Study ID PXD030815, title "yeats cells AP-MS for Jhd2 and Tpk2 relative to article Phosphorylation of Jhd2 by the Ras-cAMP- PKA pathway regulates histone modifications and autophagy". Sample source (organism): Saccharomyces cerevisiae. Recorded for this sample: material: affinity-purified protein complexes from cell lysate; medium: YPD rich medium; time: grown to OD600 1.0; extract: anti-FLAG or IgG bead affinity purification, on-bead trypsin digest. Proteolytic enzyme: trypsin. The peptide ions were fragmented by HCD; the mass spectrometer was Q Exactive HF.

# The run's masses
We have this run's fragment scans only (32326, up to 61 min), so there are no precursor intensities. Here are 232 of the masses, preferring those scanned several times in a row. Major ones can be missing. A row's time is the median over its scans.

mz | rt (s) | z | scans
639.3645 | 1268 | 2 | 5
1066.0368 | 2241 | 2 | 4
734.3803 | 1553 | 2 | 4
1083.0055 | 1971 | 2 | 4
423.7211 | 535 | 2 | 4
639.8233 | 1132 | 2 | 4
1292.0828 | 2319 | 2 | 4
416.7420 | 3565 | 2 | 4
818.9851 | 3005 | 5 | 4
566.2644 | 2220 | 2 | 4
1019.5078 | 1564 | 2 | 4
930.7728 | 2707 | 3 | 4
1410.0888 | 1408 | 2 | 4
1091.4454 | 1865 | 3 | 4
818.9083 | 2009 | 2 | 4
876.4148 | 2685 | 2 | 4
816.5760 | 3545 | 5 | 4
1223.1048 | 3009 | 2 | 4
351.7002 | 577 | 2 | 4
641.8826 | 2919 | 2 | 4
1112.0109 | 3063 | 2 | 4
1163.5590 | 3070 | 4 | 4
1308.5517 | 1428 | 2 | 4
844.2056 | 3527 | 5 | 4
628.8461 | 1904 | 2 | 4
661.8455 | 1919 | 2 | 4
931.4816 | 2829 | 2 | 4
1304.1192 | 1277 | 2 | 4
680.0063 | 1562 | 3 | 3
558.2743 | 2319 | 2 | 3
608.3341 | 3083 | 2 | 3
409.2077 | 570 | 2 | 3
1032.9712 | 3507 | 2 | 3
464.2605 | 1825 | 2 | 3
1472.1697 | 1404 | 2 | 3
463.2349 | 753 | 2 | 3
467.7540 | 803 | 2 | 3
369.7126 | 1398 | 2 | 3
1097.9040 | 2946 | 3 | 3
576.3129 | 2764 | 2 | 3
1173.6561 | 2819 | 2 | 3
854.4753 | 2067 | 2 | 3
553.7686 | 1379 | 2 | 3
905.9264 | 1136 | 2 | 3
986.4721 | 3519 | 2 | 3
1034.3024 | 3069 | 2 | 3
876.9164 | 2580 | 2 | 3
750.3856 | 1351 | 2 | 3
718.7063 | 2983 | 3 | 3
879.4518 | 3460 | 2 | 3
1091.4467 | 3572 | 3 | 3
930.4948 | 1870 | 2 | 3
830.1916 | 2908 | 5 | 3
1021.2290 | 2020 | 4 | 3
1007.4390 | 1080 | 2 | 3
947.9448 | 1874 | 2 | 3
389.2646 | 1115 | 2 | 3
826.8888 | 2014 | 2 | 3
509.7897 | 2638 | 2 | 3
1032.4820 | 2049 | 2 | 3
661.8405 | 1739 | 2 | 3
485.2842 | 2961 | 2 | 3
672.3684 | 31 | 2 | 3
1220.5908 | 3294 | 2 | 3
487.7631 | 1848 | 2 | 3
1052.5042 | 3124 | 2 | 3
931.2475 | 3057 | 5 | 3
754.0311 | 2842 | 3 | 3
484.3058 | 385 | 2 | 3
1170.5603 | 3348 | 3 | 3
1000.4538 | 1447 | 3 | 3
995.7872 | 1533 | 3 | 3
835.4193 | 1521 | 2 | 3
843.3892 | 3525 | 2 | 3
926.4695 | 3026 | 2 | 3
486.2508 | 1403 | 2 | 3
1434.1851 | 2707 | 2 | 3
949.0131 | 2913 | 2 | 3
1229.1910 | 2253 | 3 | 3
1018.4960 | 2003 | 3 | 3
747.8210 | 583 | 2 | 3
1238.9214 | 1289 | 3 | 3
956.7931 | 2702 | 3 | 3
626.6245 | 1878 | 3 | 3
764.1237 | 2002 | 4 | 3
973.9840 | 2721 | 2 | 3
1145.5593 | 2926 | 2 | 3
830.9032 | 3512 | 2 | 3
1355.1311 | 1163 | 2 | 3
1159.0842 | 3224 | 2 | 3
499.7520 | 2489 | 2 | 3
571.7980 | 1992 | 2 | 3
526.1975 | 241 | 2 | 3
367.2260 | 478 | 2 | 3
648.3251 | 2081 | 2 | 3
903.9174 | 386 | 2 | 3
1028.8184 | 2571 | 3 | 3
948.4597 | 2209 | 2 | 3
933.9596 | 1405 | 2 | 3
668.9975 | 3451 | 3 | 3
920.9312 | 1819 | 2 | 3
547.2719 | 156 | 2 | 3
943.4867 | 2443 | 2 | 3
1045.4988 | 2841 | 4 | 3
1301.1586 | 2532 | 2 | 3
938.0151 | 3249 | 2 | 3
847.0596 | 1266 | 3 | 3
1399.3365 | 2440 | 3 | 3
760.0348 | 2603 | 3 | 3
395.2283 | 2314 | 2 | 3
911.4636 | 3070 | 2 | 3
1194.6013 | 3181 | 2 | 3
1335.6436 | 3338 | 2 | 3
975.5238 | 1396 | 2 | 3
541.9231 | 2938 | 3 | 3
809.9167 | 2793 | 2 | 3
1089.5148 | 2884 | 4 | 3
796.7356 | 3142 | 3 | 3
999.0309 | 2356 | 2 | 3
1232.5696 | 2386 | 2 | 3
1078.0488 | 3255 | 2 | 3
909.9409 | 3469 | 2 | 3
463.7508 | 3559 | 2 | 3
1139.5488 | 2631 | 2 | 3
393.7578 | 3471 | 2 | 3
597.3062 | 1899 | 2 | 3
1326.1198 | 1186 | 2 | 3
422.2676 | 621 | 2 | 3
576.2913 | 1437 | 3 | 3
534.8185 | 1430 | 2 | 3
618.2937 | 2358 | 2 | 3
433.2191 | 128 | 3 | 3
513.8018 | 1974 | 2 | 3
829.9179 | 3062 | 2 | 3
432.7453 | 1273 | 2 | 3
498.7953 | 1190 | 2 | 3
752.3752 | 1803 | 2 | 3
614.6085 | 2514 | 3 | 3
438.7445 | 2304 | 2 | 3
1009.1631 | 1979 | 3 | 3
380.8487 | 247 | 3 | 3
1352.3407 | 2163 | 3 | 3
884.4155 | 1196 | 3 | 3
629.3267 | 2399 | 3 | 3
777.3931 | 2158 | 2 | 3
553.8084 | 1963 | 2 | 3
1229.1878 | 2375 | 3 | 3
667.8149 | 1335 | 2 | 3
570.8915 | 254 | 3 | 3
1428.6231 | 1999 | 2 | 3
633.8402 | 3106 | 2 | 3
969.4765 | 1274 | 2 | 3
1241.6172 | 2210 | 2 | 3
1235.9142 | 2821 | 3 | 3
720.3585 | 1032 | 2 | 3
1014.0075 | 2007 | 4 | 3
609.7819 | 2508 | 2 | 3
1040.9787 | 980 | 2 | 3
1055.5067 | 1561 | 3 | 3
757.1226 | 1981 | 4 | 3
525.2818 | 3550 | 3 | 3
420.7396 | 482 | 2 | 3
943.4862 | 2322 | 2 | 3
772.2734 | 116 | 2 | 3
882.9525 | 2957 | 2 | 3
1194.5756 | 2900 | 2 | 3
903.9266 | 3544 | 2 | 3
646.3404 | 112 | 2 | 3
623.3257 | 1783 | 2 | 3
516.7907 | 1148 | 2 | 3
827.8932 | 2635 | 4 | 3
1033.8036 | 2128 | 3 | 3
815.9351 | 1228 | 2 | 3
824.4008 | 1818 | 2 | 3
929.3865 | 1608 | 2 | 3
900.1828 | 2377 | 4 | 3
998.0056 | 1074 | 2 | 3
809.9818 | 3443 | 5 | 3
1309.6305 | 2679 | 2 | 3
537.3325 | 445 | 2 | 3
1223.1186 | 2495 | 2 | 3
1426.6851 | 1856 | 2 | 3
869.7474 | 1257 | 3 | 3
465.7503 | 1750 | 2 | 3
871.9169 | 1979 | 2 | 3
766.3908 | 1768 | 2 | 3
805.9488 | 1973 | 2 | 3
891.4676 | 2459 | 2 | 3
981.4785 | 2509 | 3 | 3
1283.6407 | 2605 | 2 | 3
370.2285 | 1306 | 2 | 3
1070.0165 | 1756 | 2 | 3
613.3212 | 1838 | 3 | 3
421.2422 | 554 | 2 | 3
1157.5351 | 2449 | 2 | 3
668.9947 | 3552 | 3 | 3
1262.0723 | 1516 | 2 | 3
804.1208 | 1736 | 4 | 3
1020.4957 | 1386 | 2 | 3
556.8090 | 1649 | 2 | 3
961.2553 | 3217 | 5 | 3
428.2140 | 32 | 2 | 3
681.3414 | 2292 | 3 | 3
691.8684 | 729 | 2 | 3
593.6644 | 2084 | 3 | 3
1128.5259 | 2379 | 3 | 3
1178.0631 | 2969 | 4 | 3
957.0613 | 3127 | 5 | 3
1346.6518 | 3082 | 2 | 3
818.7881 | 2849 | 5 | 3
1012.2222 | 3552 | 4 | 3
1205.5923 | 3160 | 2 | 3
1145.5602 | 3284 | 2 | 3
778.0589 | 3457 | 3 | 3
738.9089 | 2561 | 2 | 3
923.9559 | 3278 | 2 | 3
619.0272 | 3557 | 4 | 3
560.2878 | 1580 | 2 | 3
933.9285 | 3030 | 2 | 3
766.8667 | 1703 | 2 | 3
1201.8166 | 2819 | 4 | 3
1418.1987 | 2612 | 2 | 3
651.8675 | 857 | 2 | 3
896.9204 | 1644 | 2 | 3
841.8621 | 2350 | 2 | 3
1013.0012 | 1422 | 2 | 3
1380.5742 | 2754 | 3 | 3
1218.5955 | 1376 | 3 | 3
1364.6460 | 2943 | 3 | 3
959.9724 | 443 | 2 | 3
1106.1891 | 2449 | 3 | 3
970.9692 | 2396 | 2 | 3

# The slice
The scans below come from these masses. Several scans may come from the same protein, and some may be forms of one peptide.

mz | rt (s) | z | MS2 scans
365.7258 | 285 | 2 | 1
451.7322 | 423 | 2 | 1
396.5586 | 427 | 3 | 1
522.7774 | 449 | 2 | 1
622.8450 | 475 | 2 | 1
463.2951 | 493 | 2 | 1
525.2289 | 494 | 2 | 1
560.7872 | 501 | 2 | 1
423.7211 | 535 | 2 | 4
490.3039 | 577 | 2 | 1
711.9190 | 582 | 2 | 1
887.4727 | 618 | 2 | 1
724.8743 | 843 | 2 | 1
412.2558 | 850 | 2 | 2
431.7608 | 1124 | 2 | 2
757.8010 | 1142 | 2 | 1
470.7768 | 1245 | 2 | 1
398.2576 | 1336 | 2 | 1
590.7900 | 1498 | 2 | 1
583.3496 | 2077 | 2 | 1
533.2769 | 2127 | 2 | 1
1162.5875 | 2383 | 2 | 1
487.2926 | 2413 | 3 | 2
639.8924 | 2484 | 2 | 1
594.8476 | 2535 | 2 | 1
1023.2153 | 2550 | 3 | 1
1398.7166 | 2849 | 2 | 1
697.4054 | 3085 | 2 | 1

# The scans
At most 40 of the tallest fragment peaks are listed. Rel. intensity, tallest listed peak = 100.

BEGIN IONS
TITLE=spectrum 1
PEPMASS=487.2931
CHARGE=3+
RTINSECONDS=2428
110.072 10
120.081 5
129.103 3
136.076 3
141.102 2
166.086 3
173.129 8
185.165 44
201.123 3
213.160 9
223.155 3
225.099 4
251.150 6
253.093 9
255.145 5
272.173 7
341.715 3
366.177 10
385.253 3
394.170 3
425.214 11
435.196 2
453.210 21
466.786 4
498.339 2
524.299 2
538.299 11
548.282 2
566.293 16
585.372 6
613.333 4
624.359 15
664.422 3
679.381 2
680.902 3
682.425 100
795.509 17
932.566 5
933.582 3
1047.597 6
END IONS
Best candidate: VISIDHLPSLLPR
Certainty: 99%
Protein: Saccharopine dehydrogenase [NAD(+), L-lysine-forming] (LYS1, P38998)
Fragment matches: {"272.173": "y2 +PR", "385.253": "y3 +L", "498.339": "y4 +L", "585.372": "y5 +S", "682.425": "y6 +P", "341.715": "y6^2", "795.509": "y7 +L", "932.566": "y8 +H", "466.786": "y8^2", "1047.597": "y9 +D", "524.299": "y9^2", "624.359": "y11^2 +SI", "680.902": "y12^2 +I", "213.160": "b2 +VI", "255.145": "y2-NH3", "664.422": "y6-H2O", "185.165": "a2", "173.129": "internal-IS-CO", "201.123": "internal-IS", "223.155": "internal-HL-CO", "225.099": "internal-DH-CO", "251.150": "internal-HL", "253.093": "internal-DH", "366.177": "internal-IDH", "453.210": "internal-SIDH", "110.072": "immonium H"}

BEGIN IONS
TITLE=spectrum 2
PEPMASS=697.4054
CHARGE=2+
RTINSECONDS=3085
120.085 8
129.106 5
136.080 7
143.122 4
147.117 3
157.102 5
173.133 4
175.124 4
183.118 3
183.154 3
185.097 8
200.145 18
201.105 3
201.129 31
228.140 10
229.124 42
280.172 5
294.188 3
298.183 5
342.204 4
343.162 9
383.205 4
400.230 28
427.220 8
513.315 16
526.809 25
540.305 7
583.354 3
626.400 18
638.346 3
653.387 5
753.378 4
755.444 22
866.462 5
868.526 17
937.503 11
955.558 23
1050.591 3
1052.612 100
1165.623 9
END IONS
Best candidate: DLLPSLELLPQR
Certainty: 99%
Protein: Saccharopine dehydrogenase [NAD(+), L-lysine-forming] (LYS1, P38998)
Fragment matches: {"400.230": "y3 +PQR", "513.315": "y4 +L", "626.400": "y5 +L", "755.444": "y6 +E", "868.526": "y7 +L", "955.558": "y8 +S", "1052.612": "y9 +P", "526.809": "y9^2", "583.354": "y10^2 +L", "342.204": "b3 +DLL", "383.205": "y3-NH3", "427.220": "internal-PSLE", "540.305": "internal-PSLEL", "653.387": "internal-PSLELL"}

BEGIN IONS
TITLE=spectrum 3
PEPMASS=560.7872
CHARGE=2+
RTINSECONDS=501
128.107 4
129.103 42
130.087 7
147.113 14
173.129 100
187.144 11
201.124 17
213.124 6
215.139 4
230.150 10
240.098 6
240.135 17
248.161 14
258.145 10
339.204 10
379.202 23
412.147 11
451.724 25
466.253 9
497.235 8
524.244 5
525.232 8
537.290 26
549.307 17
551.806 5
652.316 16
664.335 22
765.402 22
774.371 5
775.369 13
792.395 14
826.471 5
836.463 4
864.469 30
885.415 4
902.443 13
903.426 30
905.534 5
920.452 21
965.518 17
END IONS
Best candidate: TVQQDGIMTK
Certainty: 99%
Protein: Isocitrate dehydrogenase [NADP], mitochondrial (IDP1, P21954)
Fragment matches: {"147.113": "y1 +K", "248.161": "y2 +T", "379.202": "y3 +M", "549.307": "y5 +GI", "664.335": "y6 +D", "792.395": "y7 +Q", "920.452": "y8 +Q", "201.124": "b2 +TV", "129.103": "y1-H2O", "130.087": "y1-NH3", "230.150": "y2-H2O", "775.369": "y7-NH3", "902.443": "y8-H2O", "903.426": "y8-NH3", "451.724": "y8-H2O^2", "173.129": "a2"}

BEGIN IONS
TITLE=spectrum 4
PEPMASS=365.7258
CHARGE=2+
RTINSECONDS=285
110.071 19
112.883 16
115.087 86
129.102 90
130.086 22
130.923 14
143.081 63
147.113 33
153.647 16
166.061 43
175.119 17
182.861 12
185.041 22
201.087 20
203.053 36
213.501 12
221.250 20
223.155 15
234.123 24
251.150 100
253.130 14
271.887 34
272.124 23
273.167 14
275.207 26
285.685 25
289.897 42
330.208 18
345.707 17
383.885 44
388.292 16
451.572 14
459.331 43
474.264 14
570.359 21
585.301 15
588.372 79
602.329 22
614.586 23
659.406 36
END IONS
Best candidate: AAEAIKK
Certainty: 99%
Protein: Isocitrate dehydrogenase [NADP], mitochondrial (IDP1, P21954)
Fragment matches: {"147.113": "y1 +K", "275.207": "y2 +K", "388.292": "y3 +I", "459.331": "y4 +A", "588.372": "y5 +E", "659.406": "y6 +A", "330.208": "y6^2", "143.081": "b2 +AA", "272.124": "b3 +E", "129.102": "y1-H2O", "130.086": "y1-NH3", "570.359": "y5-H2O", "285.685": "y5-H2O^2", "115.087": "a2", "201.087": "internal-AE"}

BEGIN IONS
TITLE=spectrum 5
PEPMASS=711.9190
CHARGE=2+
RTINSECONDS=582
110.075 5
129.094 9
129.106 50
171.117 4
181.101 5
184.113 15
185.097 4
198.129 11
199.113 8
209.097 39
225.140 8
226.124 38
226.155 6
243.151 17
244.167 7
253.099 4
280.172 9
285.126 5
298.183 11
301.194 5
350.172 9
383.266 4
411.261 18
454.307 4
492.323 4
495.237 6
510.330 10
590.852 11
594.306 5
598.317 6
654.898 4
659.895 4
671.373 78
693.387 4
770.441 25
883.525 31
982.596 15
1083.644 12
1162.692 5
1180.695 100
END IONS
Best candidate: NKPTVLVPTTAGPK
Certainty: 99%
Protein: Saccharopine dehydrogenase [NAD(+), L-lysine-forming] (LYS1, P38998)
Fragment matches: {"244.167": "y2 +PK", "671.373": "y7", "770.441": "y8 +V", "883.525": "y9 +L", "982.596": "y10 +V", "1083.644": "y11 +T", "1180.695": "y12 +P", "590.852": "y12^2", "654.898": "y13^2 +K", "226.155": "y2-H2O", "1162.692": "y12-H2O", "411.261": "internal-PTVL", "510.330": "internal-PTVLV"}

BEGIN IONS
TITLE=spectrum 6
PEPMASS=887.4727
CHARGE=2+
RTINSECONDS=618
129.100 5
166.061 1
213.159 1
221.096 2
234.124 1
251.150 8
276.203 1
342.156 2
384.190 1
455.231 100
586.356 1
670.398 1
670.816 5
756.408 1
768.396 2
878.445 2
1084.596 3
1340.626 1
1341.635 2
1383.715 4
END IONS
Best candidate: VYKPSDPTTAQPQTLK
Certainty: 90%
Protein: Isocitrate dehydrogenase [NADP], mitochondrial (IDP1, P21954)
Fragment matches: {"586.356": "y5", "1084.596": "y10", "1383.715": "y13 +PSD", "756.408": "y14^2 +K"}

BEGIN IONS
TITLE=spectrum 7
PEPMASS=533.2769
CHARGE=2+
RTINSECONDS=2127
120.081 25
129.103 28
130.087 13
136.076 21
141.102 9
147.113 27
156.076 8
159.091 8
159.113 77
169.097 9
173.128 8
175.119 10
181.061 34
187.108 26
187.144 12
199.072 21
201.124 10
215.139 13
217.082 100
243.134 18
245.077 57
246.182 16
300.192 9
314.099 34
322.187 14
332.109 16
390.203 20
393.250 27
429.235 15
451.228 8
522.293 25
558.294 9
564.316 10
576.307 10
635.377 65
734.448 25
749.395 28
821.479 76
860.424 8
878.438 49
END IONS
Best candidate: DESVLEFVK
Certainty: 99%
Protein: Prolyl 3,4-dihydroxylase TPA1 (TPA1, P40032)
Fragment matches: {"147.113": "y1 +K", "246.182": "y2 +V", "393.250": "y3 +F", "522.293": "y4 +E", "635.377": "y5 +L", "734.448": "y6 +V", "821.479": "y7 +S", "245.077": "b2 +DE", "332.109": "b3 +S", "129.103": "y1-H2O", "130.087": "y1-NH3", "314.099": "b3-H2O", "217.082": "a2", "159.113": "internal-SV-CO", "169.097": "internal-SV-H2O", "187.108": "internal-SV", "215.139": "internal-LE-CO", "243.134": "internal-LE", "300.192": "internal-SVL", "390.203": "internal-LEF", "429.235": "internal-ESVL", "120.081": "immonium F"}

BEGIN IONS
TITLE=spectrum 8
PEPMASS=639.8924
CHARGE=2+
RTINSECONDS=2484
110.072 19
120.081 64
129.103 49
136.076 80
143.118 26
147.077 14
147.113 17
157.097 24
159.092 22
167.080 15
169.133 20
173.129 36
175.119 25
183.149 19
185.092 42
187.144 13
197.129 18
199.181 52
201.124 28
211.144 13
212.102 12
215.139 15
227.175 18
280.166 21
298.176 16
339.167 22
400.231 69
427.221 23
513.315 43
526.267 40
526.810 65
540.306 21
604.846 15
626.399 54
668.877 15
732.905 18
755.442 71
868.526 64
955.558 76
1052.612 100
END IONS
Relative to scan 2, this peptide measures about 115.03 Da lighter. Shared peaks include that scan's y3, y4, y5, y6, y7, y8, y9 and y9^2. Moved by the same mass: that scan's b3 to 227.175 (b2 here).
Best candidate: LLPSLELLPQR
Certainty: 99%
Protein: Saccharopine dehydrogenase [NAD(+), L-lysine-forming] (LYS1, P38998)
Fragment matches: {"175.119": "y1 +R", "400.231": "y3 +PQ", "513.315": "y4 +L", "626.399": "y5 +L", "755.442": "y6 +E", "868.526": "y7 +L", "955.558": "y8 +S", "1052.612": "y9 +P", "526.810": "y9^2", "227.175": "b2 +LL", "199.181": "a2", "157.097": "internal-PS-CO", "167.080": "internal-PS-H2O", "173.129": "internal-SL-CO", "183.149": "internal-LP-CO", "185.092": "internal-PS", "201.124": "internal-SL", "211.144": "internal-LP", "280.166": "internal-LPS-H2O", "298.176": "internal-LPS", "427.221": "internal-PSLE", "540.306": "internal-PSLEL"}

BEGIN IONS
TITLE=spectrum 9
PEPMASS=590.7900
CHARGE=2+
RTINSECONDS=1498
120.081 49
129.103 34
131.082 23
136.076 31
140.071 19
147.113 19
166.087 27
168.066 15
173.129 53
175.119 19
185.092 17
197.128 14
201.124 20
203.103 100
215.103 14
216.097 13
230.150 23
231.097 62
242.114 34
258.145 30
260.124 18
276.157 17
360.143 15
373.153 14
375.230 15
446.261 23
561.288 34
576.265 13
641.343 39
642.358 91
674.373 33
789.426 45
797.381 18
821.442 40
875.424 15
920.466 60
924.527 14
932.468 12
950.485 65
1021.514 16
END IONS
Best candidate: TEEFLDAVEK
Certainty: 99%
Protein: Isocitrate dehydrogenase [NADP], mitochondrial (IDP1, P21954)
Fragment matches: {"147.113": "y1 +K", "276.157": "y2 +E", "446.261": "y4 +AV", "561.288": "y5 +D", "674.373": "y6 +L", "821.442": "y7 +F", "950.485": "y8 +E", "231.097": "b2 +TE", "360.143": "b3 +E", "129.103": "y1-H2O", "258.145": "y2-H2O", "932.468": "y8-H2O", "203.103": "a2", "120.081": "immonium F"}

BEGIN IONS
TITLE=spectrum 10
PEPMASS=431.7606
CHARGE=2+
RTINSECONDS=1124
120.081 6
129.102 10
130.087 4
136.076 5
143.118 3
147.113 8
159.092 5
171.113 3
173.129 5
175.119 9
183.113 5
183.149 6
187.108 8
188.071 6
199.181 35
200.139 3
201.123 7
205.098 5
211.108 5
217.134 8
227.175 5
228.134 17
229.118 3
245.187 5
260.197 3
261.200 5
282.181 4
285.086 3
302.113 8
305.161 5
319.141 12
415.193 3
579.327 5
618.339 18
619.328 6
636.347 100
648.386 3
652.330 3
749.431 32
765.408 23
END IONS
Best candidate: ILGGTVFR
Certainty: 98%
Protein: Isocitrate dehydrogenase [NADP], mitochondrial (IDP1, P21954) (or a close relative)
Fragment matches: {"175.119": "y1 +R", "579.327": "y5", "636.347": "y6 +G", "749.431": "y7 +L", "227.175": "b2 +IL", "305.161": "y2-NH3", "618.339": "y6-H2O", "199.181": "a2", "143.118": "internal-LG-CO", "171.113": "internal-LG", "173.129": "internal-TV-CO", "183.113": "internal-TV-H2O", "201.123": "internal-TV", "228.134": "internal-LGG", "120.081": "immonium F"}

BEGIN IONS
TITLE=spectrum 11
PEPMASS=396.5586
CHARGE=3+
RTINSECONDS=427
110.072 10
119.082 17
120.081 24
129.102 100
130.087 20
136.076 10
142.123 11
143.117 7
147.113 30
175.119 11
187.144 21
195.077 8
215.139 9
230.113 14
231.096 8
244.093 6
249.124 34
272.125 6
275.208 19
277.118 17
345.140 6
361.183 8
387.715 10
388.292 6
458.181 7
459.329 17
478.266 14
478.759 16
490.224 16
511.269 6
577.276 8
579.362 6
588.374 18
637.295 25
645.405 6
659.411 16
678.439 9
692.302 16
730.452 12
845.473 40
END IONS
Compared with scan 4, this peptide measures about 457.22 Da heavier. Shared peaks include scan 4's y1, y2, y3, y4, y5 and y6.
Best candidate: ITQDAAEAIKK
Certainty: 99%
Protein: Isocitrate dehydrogenase [NADP], mitochondrial (IDP1, P21954)
Fragment matches: {"147.113": "y1 +K", "275.208": "y2 +K", "388.292": "y3 +I", "459.329": "y4 +A", "588.374": "y5 +E", "659.411": "y6 +A", "730.452": "y7 +A", "845.473": "y8 +D", "215.139": "b2 +IT", "129.102": "y1-H2O", "130.087": "y1-NH3", "478.266": "y9-H2O^2", "478.759": "y9-NH3^2", "187.144": "a2", "272.125": "internal-AAE", "345.140": "internal-TQD"}

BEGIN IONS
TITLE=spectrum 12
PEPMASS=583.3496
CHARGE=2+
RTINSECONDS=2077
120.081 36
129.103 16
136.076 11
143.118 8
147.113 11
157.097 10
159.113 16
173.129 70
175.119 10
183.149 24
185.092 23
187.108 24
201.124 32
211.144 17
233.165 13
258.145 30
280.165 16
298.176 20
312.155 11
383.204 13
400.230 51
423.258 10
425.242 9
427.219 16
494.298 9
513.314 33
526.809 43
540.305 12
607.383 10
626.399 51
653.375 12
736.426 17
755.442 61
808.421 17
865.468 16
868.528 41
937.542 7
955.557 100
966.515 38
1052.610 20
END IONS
Relative to scan 8, this peptide measures about 113.09 Da lighter. The peaks in common include that scan's y3, y4, y5, y6, y7, y8, y9 and y9^2.
Best candidate: LPSLELLPQR
Certainty: 99%
Protein: Saccharopine dehydrogenase [NAD(+), L-lysine-forming] (LYS1, P38998)
Fragment matches: {"175.119": "y1 +R", "400.230": "y3 +PQ", "513.314": "y4 +L", "626.399": "y5 +L", "755.442": "y6 +E", "868.528": "y7 +L", "955.557": "y8 +S", "1052.610": "y9 +P", "526.809": "y9^2", "211.144": "b2 +LP", "298.176": "b3 +S", "540.305": "b5 +LE", "383.204": "y3-NH3", "937.542": "y8-H2O", "280.165": "b3-H2O", "183.149": "a2", "157.097": "internal-PS-CO", "173.129": "internal-SL-CO", "185.092": "internal-PS", "201.124": "internal-SL", "427.219": "internal-PSLE"}

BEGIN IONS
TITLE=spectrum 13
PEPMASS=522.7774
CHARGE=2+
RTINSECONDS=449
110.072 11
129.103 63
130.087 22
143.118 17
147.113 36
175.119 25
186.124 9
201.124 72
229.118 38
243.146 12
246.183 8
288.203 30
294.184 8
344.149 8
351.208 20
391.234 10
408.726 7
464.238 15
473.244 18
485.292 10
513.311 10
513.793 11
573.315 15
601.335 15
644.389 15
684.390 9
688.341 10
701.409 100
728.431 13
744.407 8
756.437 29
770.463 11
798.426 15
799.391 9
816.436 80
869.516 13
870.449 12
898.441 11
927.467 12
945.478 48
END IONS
Best candidate: VEDGPRPFK
Certainty: 99%
Protein: Large ribosomal subunit protein uL18 (RPL5, P26321)
Fragment matches: {"147.113": "y1 +K", "294.184": "y2 +F", "391.234": "y3 +P", "644.389": "y5 +PR", "701.409": "y6 +G", "351.208": "y6^2", "816.436": "y7 +D", "408.726": "y7^2", "945.478": "y8 +E", "473.244": "y8^2", "229.118": "b2 +VE", "344.149": "b3 +D", "898.441": "b8", "129.103": "y1-H2O", "130.087": "y1-NH3", "798.426": "y7-H2O", "927.467": "y8-H2O", "464.238": "y8-H2O^2", "201.124": "a2", "870.449": "a8"}

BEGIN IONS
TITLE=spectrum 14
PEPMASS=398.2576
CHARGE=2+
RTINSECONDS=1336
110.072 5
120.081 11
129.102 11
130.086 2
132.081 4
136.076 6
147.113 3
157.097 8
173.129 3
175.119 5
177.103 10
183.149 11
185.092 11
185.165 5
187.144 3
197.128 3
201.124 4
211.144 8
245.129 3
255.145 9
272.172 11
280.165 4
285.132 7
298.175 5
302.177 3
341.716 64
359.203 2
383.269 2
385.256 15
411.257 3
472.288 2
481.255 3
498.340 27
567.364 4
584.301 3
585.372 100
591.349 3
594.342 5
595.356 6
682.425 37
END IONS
Against scan 1, the neutral mass is about 664.36 Da lighter. Shared peaks include scan 1's y2, y3, y4, y5, y6 and y6^2.
Best candidate: LPSLLPR
Certainty: 99%
Protein: Saccharopine dehydrogenase [NAD(+), L-lysine-forming] (LYS1, P38998)
Fragment matches: {"175.119": "y1 +R", "272.172": "y2 +P", "385.256": "y3 +L", "498.340": "y4 +L", "585.372": "y5 +S", "682.425": "y6 +P", "341.716": "y6^2", "211.144": "b2 +LP", "298.175": "b3 +S", "411.257": "b4 +L", "255.145": "y2-NH3", "567.364": "y5-H2O", "280.165": "b3-H2O", "183.149": "a2", "383.269": "a4", "157.097": "internal-PS-CO", "173.129": "internal-SL-CO", "185.092": "internal-PS", "201.124": "internal-SL"}

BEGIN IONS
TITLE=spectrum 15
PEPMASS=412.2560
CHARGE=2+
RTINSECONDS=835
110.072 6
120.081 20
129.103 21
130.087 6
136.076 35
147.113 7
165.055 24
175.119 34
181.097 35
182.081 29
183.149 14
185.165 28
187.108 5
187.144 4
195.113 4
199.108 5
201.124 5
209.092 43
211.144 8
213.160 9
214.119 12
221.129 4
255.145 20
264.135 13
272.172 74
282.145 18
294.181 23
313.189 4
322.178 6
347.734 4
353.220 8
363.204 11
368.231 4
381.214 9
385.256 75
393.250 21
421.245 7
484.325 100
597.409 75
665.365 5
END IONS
Best candidate: EPIVIPR
Certainty: 99%
Protein: Isocitrate dehydrogenase [NADP], mitochondrial (IDP1, P21954)
Fragment matches: {"175.119": "y1 +R", "272.172": "y2 +P", "385.256": "y3 +I", "484.325": "y4 +V", "597.409": "y5 +I", "347.734": "y6^2 +P", "255.145": "y2-NH3", "368.231": "y3-NH3", "209.092": "b2-H2O", "322.178": "b3-H2O", "421.245": "b4-H2O", "199.108": "a2", "183.149": "internal-PI-CO", "185.165": "internal-IV-CO", "211.144": "internal-PI", "213.160": "internal-IV"}

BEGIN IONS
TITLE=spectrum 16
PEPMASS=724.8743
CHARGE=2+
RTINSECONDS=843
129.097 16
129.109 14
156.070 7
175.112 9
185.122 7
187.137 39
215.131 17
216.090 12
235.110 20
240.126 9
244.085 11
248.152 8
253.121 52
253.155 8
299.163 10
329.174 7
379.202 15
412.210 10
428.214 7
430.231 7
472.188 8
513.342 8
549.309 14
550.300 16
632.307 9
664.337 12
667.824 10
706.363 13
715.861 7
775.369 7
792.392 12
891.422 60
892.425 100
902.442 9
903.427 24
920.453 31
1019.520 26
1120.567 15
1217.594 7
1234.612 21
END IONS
Against scan 3, this peptide measures about 328.17 Da heavier. The peaks in common include scan 3's y3, y5, y6, y7 and y8.
Best candidate: TLNTVQQDGIMTK
Certainty: 99%
Protein: Isocitrate dehydrogenase [NADP], mitochondrial (IDP1, P21954)
Fragment matches: {"379.202": "y3 +MTK", "549.309": "y5 +GI", "664.337": "y6 +D", "792.392": "y7 +Q", "920.453": "y8 +Q", "1019.520": "y9 +V", "1120.567": "y10 +T", "1234.612": "y11 +N", "430.231": "b4", "775.369": "y7-NH3", "902.442": "y8-H2O", "903.427": "y8-NH3", "1217.594": "y11-NH3"}

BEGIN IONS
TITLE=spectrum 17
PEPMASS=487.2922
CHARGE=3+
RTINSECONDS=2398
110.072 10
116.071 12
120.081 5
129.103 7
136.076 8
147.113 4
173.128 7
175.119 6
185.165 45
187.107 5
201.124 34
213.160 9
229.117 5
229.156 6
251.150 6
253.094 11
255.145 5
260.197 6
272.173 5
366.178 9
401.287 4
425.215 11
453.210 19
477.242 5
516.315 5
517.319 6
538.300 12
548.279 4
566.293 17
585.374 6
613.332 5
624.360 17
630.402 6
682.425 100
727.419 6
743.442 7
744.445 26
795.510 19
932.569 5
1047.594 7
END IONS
The same precursor as scan 1. Shared peaks include scan 1's b2, y2, y5, y6, y7, y8, y9 and y11^2.
Best candidate: VISIDHLPSLLPR
Certainty: 99%
Protein: Saccharopine dehydrogenase [NAD(+), L-lysine-forming] (LYS1, P38998)
Fragment matches: {"175.119": "y1 +R", "272.173": "y2 +P", "585.374": "y5 +SLL", "682.425": "y6 +P", "795.510": "y7 +L", "932.569": "y8 +H", "1047.594": "y9 +D", "624.360": "y11^2 +SI", "213.160": "b2 +VI", "255.145": "y2-NH3", "185.165": "a2", "173.128": "internal-IS-CO", "201.124": "internal-IS", "229.117": "internal-ID", "251.150": "internal-HL", "253.094": "internal-DH", "366.178": "internal-IDH", "453.210": "internal-SIDH", "110.072": "immonium H"}

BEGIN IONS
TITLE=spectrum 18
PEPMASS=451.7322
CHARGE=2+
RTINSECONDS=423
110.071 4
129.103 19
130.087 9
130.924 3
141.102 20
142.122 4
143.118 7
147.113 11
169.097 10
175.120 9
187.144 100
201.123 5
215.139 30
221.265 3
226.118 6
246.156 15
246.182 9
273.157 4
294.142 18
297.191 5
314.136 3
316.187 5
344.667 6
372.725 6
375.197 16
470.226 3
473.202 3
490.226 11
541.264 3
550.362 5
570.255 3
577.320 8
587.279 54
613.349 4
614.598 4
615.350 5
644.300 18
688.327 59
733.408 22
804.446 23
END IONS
Best candidate: TITPDEAR
Certainty: 99%
Protein: Isocitrate dehydrogenase [NADP], mitochondrial (IDP1, P21954) (or a close relative)
Fragment matches: {"175.120": "y1 +R", "246.156": "y2 +A", "375.197": "y3 +E", "490.226": "y4 +D", "587.279": "y5 +P", "294.142": "y5^2", "688.327": "y6 +T", "344.667": "y6^2", "215.139": "b2 +TI", "316.187": "b3 +T", "473.202": "y4-NH3", "570.255": "y5-NH3", "187.144": "a2", "314.136": "internal-TPD"}

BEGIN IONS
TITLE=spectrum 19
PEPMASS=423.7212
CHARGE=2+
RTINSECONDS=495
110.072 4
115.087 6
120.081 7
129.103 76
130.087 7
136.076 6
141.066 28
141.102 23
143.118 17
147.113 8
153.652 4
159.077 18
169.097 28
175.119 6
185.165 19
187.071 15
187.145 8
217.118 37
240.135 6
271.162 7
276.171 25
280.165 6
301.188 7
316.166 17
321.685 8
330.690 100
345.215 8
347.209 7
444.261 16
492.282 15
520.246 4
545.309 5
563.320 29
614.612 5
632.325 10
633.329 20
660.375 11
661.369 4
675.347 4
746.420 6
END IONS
Best candidate: ADPAFKPT
Certainty: 99%
Protein: Large ribosomal subunit protein uL18 (RPL5, P26321)
Fragment matches: {"217.118": "y2 +PT", "345.215": "y3 +K", "492.282": "y4 +F", "563.320": "y5 +A", "660.375": "y6 +P", "330.690": "y6^2", "187.071": "b2 +AD", "545.309": "y5-H2O", "321.685": "y6-H2O^2", "159.077": "a2", "316.166": "internal-PAF", "347.209": "internal-AFK", "444.261": "internal-PAFK", "120.081": "immonium F"}

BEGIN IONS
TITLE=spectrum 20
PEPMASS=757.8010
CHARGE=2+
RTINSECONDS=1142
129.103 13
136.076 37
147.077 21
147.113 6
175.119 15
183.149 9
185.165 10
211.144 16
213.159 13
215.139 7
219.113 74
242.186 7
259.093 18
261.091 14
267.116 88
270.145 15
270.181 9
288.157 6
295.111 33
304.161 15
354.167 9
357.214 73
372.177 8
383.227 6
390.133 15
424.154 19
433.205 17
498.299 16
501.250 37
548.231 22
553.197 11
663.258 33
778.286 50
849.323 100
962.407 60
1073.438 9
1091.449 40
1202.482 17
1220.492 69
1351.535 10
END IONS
Best candidate: YMEELADDDEER
Certainty: 99%
Protein: Large ribosomal subunit protein uL18 (RPL5, P26321)
Fragment matches: {"175.119": "y1 +R", "304.161": "y2 +E", "433.205": "y3 +E", "548.231": "y4 +D", "663.258": "y5 +D", "778.286": "y6 +D", "849.323": "y7 +A", "962.407": "y8 +L", "1091.449": "y9 +E", "1220.492": "y10 +E", "1351.535": "y11 +M", "295.111": "b2 +YM", "424.154": "b3 +E", "553.197": "b4 +E", "1073.438": "y9-H2O", "1202.482": "y10-H2O", "267.116": "a2", "259.093": "internal-EE", "261.091": "internal-ME", "354.167": "internal-EEL-H2O", "372.177": "internal-EEL", "390.133": "internal-MEE", "136.076": "immonium Y"}

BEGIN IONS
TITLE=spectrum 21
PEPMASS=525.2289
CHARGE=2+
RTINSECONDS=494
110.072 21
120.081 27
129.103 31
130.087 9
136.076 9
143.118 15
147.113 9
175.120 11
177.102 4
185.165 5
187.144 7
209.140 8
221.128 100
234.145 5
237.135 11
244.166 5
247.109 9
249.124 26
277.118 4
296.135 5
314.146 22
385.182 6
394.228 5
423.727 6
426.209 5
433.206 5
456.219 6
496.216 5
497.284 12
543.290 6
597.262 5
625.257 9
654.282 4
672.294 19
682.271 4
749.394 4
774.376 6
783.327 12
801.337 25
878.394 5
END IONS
Best candidate: TFESEAAHGT
Certainty: 99%
Protein: Isocitrate dehydrogenase [NADP], mitochondrial (IDP1, P21954) (or a close relative)
Fragment matches: {"314.146": "y3 +HGT", "385.182": "y4 +A", "456.219": "y5 +A", "672.294": "y7 +SE", "801.337": "y8 +E", "249.124": "b2 +TF", "296.135": "y3-H2O", "654.282": "y7-H2O", "783.327": "y8-H2O", "221.128": "a2", "277.118": "internal-FE", "110.072": "immonium H", "120.081": "immonium F"}

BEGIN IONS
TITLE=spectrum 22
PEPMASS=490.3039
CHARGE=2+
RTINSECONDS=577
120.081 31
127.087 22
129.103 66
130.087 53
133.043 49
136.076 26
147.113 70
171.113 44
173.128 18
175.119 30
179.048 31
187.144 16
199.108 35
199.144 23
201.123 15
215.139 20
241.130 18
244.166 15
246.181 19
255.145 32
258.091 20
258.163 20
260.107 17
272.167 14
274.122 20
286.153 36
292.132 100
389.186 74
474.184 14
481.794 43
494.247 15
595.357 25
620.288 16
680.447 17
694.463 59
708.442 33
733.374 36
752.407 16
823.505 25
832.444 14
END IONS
Best candidate: REPIVIPR
Certainty: 99%
Protein: Isocitrate dehydrogenase [NADP], mitochondrial (IDP1, P21954)
Fragment matches: {"175.119": "y1 +R", "694.463": "y6", "823.505": "y7 +E", "286.153": "b2 +RE", "595.357": "b5 +PIV", "708.442": "b6 +I", "255.145": "y2-NH3", "680.447": "a6", "481.794": "p-NH3^2"}

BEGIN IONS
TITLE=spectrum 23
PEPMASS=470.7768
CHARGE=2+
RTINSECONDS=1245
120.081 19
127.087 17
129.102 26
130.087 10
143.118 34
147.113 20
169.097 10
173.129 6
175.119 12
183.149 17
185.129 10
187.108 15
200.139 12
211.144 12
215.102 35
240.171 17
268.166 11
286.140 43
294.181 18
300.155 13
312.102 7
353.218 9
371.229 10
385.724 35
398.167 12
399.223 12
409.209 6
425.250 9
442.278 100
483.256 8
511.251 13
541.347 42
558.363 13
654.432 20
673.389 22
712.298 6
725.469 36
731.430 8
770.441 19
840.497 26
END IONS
Best candidate: GIPDANILK
Certainty: 99%
Protein: Saccharopine dehydrogenase [NAD(+), L-lysine-forming] (LYS1, P38998)
Fragment matches: {"147.113": "y1 +K", "558.363": "y5", "673.389": "y6 +D", "770.441": "y7 +P", "385.724": "y7^2", "268.166": "b3 +GIP", "129.102": "y1-H2O", "130.087": "y1-NH3", "143.118": "a2", "240.171": "a3", "398.167": "internal-PDAN", "511.251": "internal-PDANI"}

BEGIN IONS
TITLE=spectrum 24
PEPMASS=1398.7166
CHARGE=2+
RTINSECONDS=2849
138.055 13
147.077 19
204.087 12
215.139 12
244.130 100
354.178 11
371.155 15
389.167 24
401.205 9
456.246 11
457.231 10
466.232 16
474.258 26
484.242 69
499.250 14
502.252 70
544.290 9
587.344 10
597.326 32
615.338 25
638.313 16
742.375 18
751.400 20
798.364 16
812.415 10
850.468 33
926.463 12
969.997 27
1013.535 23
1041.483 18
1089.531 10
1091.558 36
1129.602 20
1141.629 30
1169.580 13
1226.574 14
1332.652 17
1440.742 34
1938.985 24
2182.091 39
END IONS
Best candidate: ATDTLIPGPGSLELVYKPSDPTTAQPQ
Certainty: 90%
Protein: Isocitrate dehydrogenase [NADP], mitochondrial (IDP1, P21954)
Fragment matches: {"147.077": "y1 +Q", "244.130": "y2 +P", "742.375": "y7", "1041.483": "y10 +PSD", "1169.580": "y11 +K", "1332.652": "y12 +Y", "2182.091": "y21", "1091.558": "y21^2", "389.167": "b4", "502.252": "b5 +L", "615.338": "b6 +I", "354.178": "y3-H2O", "371.155": "b4-H2O", "484.242": "b5-H2O", "597.326": "b6-H2O", "751.400": "b8-H2O", "474.258": "a5", "587.344": "a6", "215.139": "internal-TL", "499.250": "internal-PTTAQ"}

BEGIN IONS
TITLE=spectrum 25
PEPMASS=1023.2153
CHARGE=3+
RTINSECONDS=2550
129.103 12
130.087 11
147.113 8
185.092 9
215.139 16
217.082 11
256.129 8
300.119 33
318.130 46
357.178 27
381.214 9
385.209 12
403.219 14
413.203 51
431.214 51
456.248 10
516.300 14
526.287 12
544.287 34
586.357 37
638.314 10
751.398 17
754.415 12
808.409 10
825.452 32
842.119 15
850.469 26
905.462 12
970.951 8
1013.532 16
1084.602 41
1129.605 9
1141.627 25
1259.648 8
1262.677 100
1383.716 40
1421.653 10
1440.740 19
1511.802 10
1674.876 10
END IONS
Against scan 6, this peptide measures about 1293.69 Da heavier. Shared peaks include that scan's y5, y10 and y13.
Best candidate: TDTLIPGPGSLELVYKPSDPTTAQPQTLK
Certainty: 90%
Protein: Isocitrate dehydrogenase [NADP], mitochondrial (IDP1, P21954)
Fragment matches: {"147.113": "y1 +K", "586.357": "y5", "1084.602": "y10", "1383.716": "y13 +PSD", "1511.802": "y14 +K", "1674.876": "y15 +Y", "1262.677": "y24^2", "217.082": "b2 +TD", "318.130": "b3 +T", "431.214": "b4 +L", "129.103": "y1-H2O", "130.087": "y1-NH3", "300.119": "b3-H2O", "413.203": "b4-H2O", "526.287": "b5-H2O", "403.219": "a4", "185.092": "internal-PS", "215.139": "internal-TL"}

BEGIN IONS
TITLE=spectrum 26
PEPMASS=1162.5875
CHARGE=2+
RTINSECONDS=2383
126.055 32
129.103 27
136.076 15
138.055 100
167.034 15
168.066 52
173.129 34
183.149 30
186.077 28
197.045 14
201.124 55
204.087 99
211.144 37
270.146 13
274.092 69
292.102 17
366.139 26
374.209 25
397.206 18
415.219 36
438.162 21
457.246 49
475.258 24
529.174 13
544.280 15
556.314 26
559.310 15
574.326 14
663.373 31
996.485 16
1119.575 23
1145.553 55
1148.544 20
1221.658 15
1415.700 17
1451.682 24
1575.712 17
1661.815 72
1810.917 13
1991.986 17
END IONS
Best candidate: TVVDVSADTTNPHNPIPIYTVA
Certainty: 90%
Protein: Saccharopine dehydrogenase [NAD(+), L-lysine-forming] (LYS1, P38998)
Fragment matches: {"663.373": "y6", "1221.658": "y11", "1810.917": "y17", "201.124": "b2 +TV", "415.219": "b4 +VD", "1451.682": "b14", "1661.815": "b16 +PI", "397.206": "b4-H2O", "173.129": "a2", "374.209": "internal-PIY", "475.258": "internal-PIYT", "574.326": "internal-PIYTV", "136.076": "immonium Y"}

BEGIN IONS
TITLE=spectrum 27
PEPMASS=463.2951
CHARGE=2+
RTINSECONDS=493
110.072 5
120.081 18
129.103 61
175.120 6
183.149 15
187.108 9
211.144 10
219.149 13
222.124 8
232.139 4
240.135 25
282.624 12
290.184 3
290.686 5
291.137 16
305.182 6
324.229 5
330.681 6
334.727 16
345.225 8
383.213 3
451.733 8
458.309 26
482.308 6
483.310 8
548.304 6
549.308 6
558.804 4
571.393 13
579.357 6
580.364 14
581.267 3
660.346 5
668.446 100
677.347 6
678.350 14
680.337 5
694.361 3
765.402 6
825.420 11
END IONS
Best candidate: EKPIIIGR
Certainty: 99%
Protein: Isocitrate dehydrogenase [NADP], mitochondrial (IDP1, P21954) (or a close relative)
Fragment matches: {"175.120": "y1 +R", "232.139": "y2 +G", "345.225": "y3 +I", "458.309": "y4 +I", "571.393": "y5 +I", "668.446": "y6 +P", "334.727": "y6^2", "240.135": "b2-H2O", "324.229": "internal-PII"}

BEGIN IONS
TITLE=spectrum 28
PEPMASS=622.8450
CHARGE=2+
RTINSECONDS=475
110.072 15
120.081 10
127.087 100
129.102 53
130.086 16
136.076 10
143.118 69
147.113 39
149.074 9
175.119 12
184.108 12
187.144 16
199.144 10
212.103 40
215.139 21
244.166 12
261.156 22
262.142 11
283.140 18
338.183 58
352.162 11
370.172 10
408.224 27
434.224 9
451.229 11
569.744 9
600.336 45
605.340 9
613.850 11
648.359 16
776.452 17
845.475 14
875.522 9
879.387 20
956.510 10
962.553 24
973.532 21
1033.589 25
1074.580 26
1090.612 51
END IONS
Best candidate: [+57.0215]-ITQDAAEAIKK
Certainty: 35%
Lower-ranked matches: none of these (65%)
Protein: Isocitrate dehydrogenase [NADP], mitochondrial (IDP1, P21954), if the peptide is right
Fragment matches: {"147.113": "y1 +K", "845.475": "y8", "973.532": "y9 +Q", "1074.580": "y10 +T", "129.102": "y1-H2O", "130.086": "y1-NH3", "956.510": "y9-NH3", "143.118": "a1", "244.166": "a2", "613.850": "p-H2O^2"}

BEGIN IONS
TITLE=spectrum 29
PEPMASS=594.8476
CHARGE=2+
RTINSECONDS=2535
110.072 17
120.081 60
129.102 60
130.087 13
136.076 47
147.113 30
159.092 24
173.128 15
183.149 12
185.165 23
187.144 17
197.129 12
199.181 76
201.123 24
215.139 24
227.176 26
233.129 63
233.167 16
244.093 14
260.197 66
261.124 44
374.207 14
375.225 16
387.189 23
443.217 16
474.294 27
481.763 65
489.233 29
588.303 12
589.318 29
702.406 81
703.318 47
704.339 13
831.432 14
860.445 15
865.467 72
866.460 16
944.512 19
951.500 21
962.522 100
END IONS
Best candidate: ILPYLDVDLK
Certainty: 99%
Protein: Isocitrate dehydrogenase [NADP], mitochondrial (IDP1, P21954) (or a close relative)
Fragment matches: {"147.113": "y1 +K", "260.197": "y2 +L", "375.225": "y3 +D", "474.294": "y4 +V", "589.318": "y5 +D", "702.406": "y6 +L", "865.467": "y7 +Y", "962.522": "y8 +P", "481.763": "y8^2", "227.176": "b2 +IL", "129.102": "y1-H2O", "130.087": "y1-NH3", "944.512": "y8-H2O", "199.181": "a2", "233.129": "internal-PY-CO", "261.124": "internal-PY", "374.207": "internal-LPY", "443.217": "internal-LDVD", "489.233": "internal-PYLD", "588.303": "internal-PYLDV", "136.076": "immonium Y"}

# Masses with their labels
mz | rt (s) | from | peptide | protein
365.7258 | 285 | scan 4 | AAEAIKK | IDP1
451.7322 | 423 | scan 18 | TITPDEAR | IDP1 (or a close relative)
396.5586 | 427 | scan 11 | ITQDAAEAIKK | IDP1
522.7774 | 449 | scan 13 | VEDGPRPFK | RPL5
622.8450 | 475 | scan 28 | [+57.0215]-ITQDAAEAIKK (only a guess) | IDP1, if the peptide is right
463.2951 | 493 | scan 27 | EKPIIIGR | IDP1 (or a close relative)
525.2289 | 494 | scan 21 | TFESEAAHGT | IDP1 (or a close relative)
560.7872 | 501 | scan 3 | TVQQDGIMTK | IDP1
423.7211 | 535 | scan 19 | ADPAFKPT | RPL5
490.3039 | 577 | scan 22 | REPIVIPR | IDP1
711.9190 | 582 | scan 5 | NKPTVLVPTTAGPK | LYS1
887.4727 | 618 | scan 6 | VYKPSDPTTAQPQTLK | IDP1
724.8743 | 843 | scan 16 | TLNTVQQDGIMTK | IDP1
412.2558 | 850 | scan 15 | EPIVIPR | IDP1
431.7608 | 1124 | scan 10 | ILGGTVFR | IDP1 (or a close relative)
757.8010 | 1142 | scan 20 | YMEELADDDEER | RPL5
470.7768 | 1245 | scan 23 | GIPDANILK | LYS1
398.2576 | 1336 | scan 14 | LPSLLPR | LYS1
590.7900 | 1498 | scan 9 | TEEFLDAVEK | IDP1
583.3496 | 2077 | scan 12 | LPSLELLPQR | LYS1
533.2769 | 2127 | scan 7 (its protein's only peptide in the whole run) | DESVLEFVK | TPA1 (rests on one peptide)
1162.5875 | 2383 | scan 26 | TVVDVSADTTNPHNPIPIYTVA | LYS1
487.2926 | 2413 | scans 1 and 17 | VISIDHLPSLLPR | LYS1
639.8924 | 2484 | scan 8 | LLPSLELLPQR | LYS1
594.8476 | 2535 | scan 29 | ILPYLDVDLK | IDP1 (or a close relative)
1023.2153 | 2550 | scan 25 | TDTLIPGPGSLELVYKPSDPTTAQPQTLK | IDP1
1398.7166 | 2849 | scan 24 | ATDTLIPGPGSLELVYKPSDPTTAQPQ | IDP1
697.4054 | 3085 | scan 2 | DLLPSLELLPQR | LYS1

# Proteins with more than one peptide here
- Scans 1, 2, 5, 8, 12, 14, 17, 23 and 26: 8 peptides of Saccharopine dehydrogenase [NAD(+), L-lysine-forming] (LYS1, P38998). These scans cover residues 217-225, 274-295, 299-312, 315-327 and 336-347 of its 373 residues.
- Scans 3, 4, 6, 9, 10, 11, 15, 16, 18, 21, 22, 24, 25, 27 and 29: 15 peptides of Isocitrate dehydrogenase [NADP], mitochondrial (IDP1, P21954). These scans cover residues 47-56, 72-82, 91-98, 118-132, 141-148, 157-186, 319-328, 380-392 and 409-418 of its 428 residues. 5 of the peptides could also come from a close relative. Scan 28 may belong here too.
- Scans 13, 19 and 20: 3 peptides of Large ribosomal subunit protein uL18 (RPL5, P26321). These scans cover residues 135-143, 207-218 and 249-256 of its 297 residues.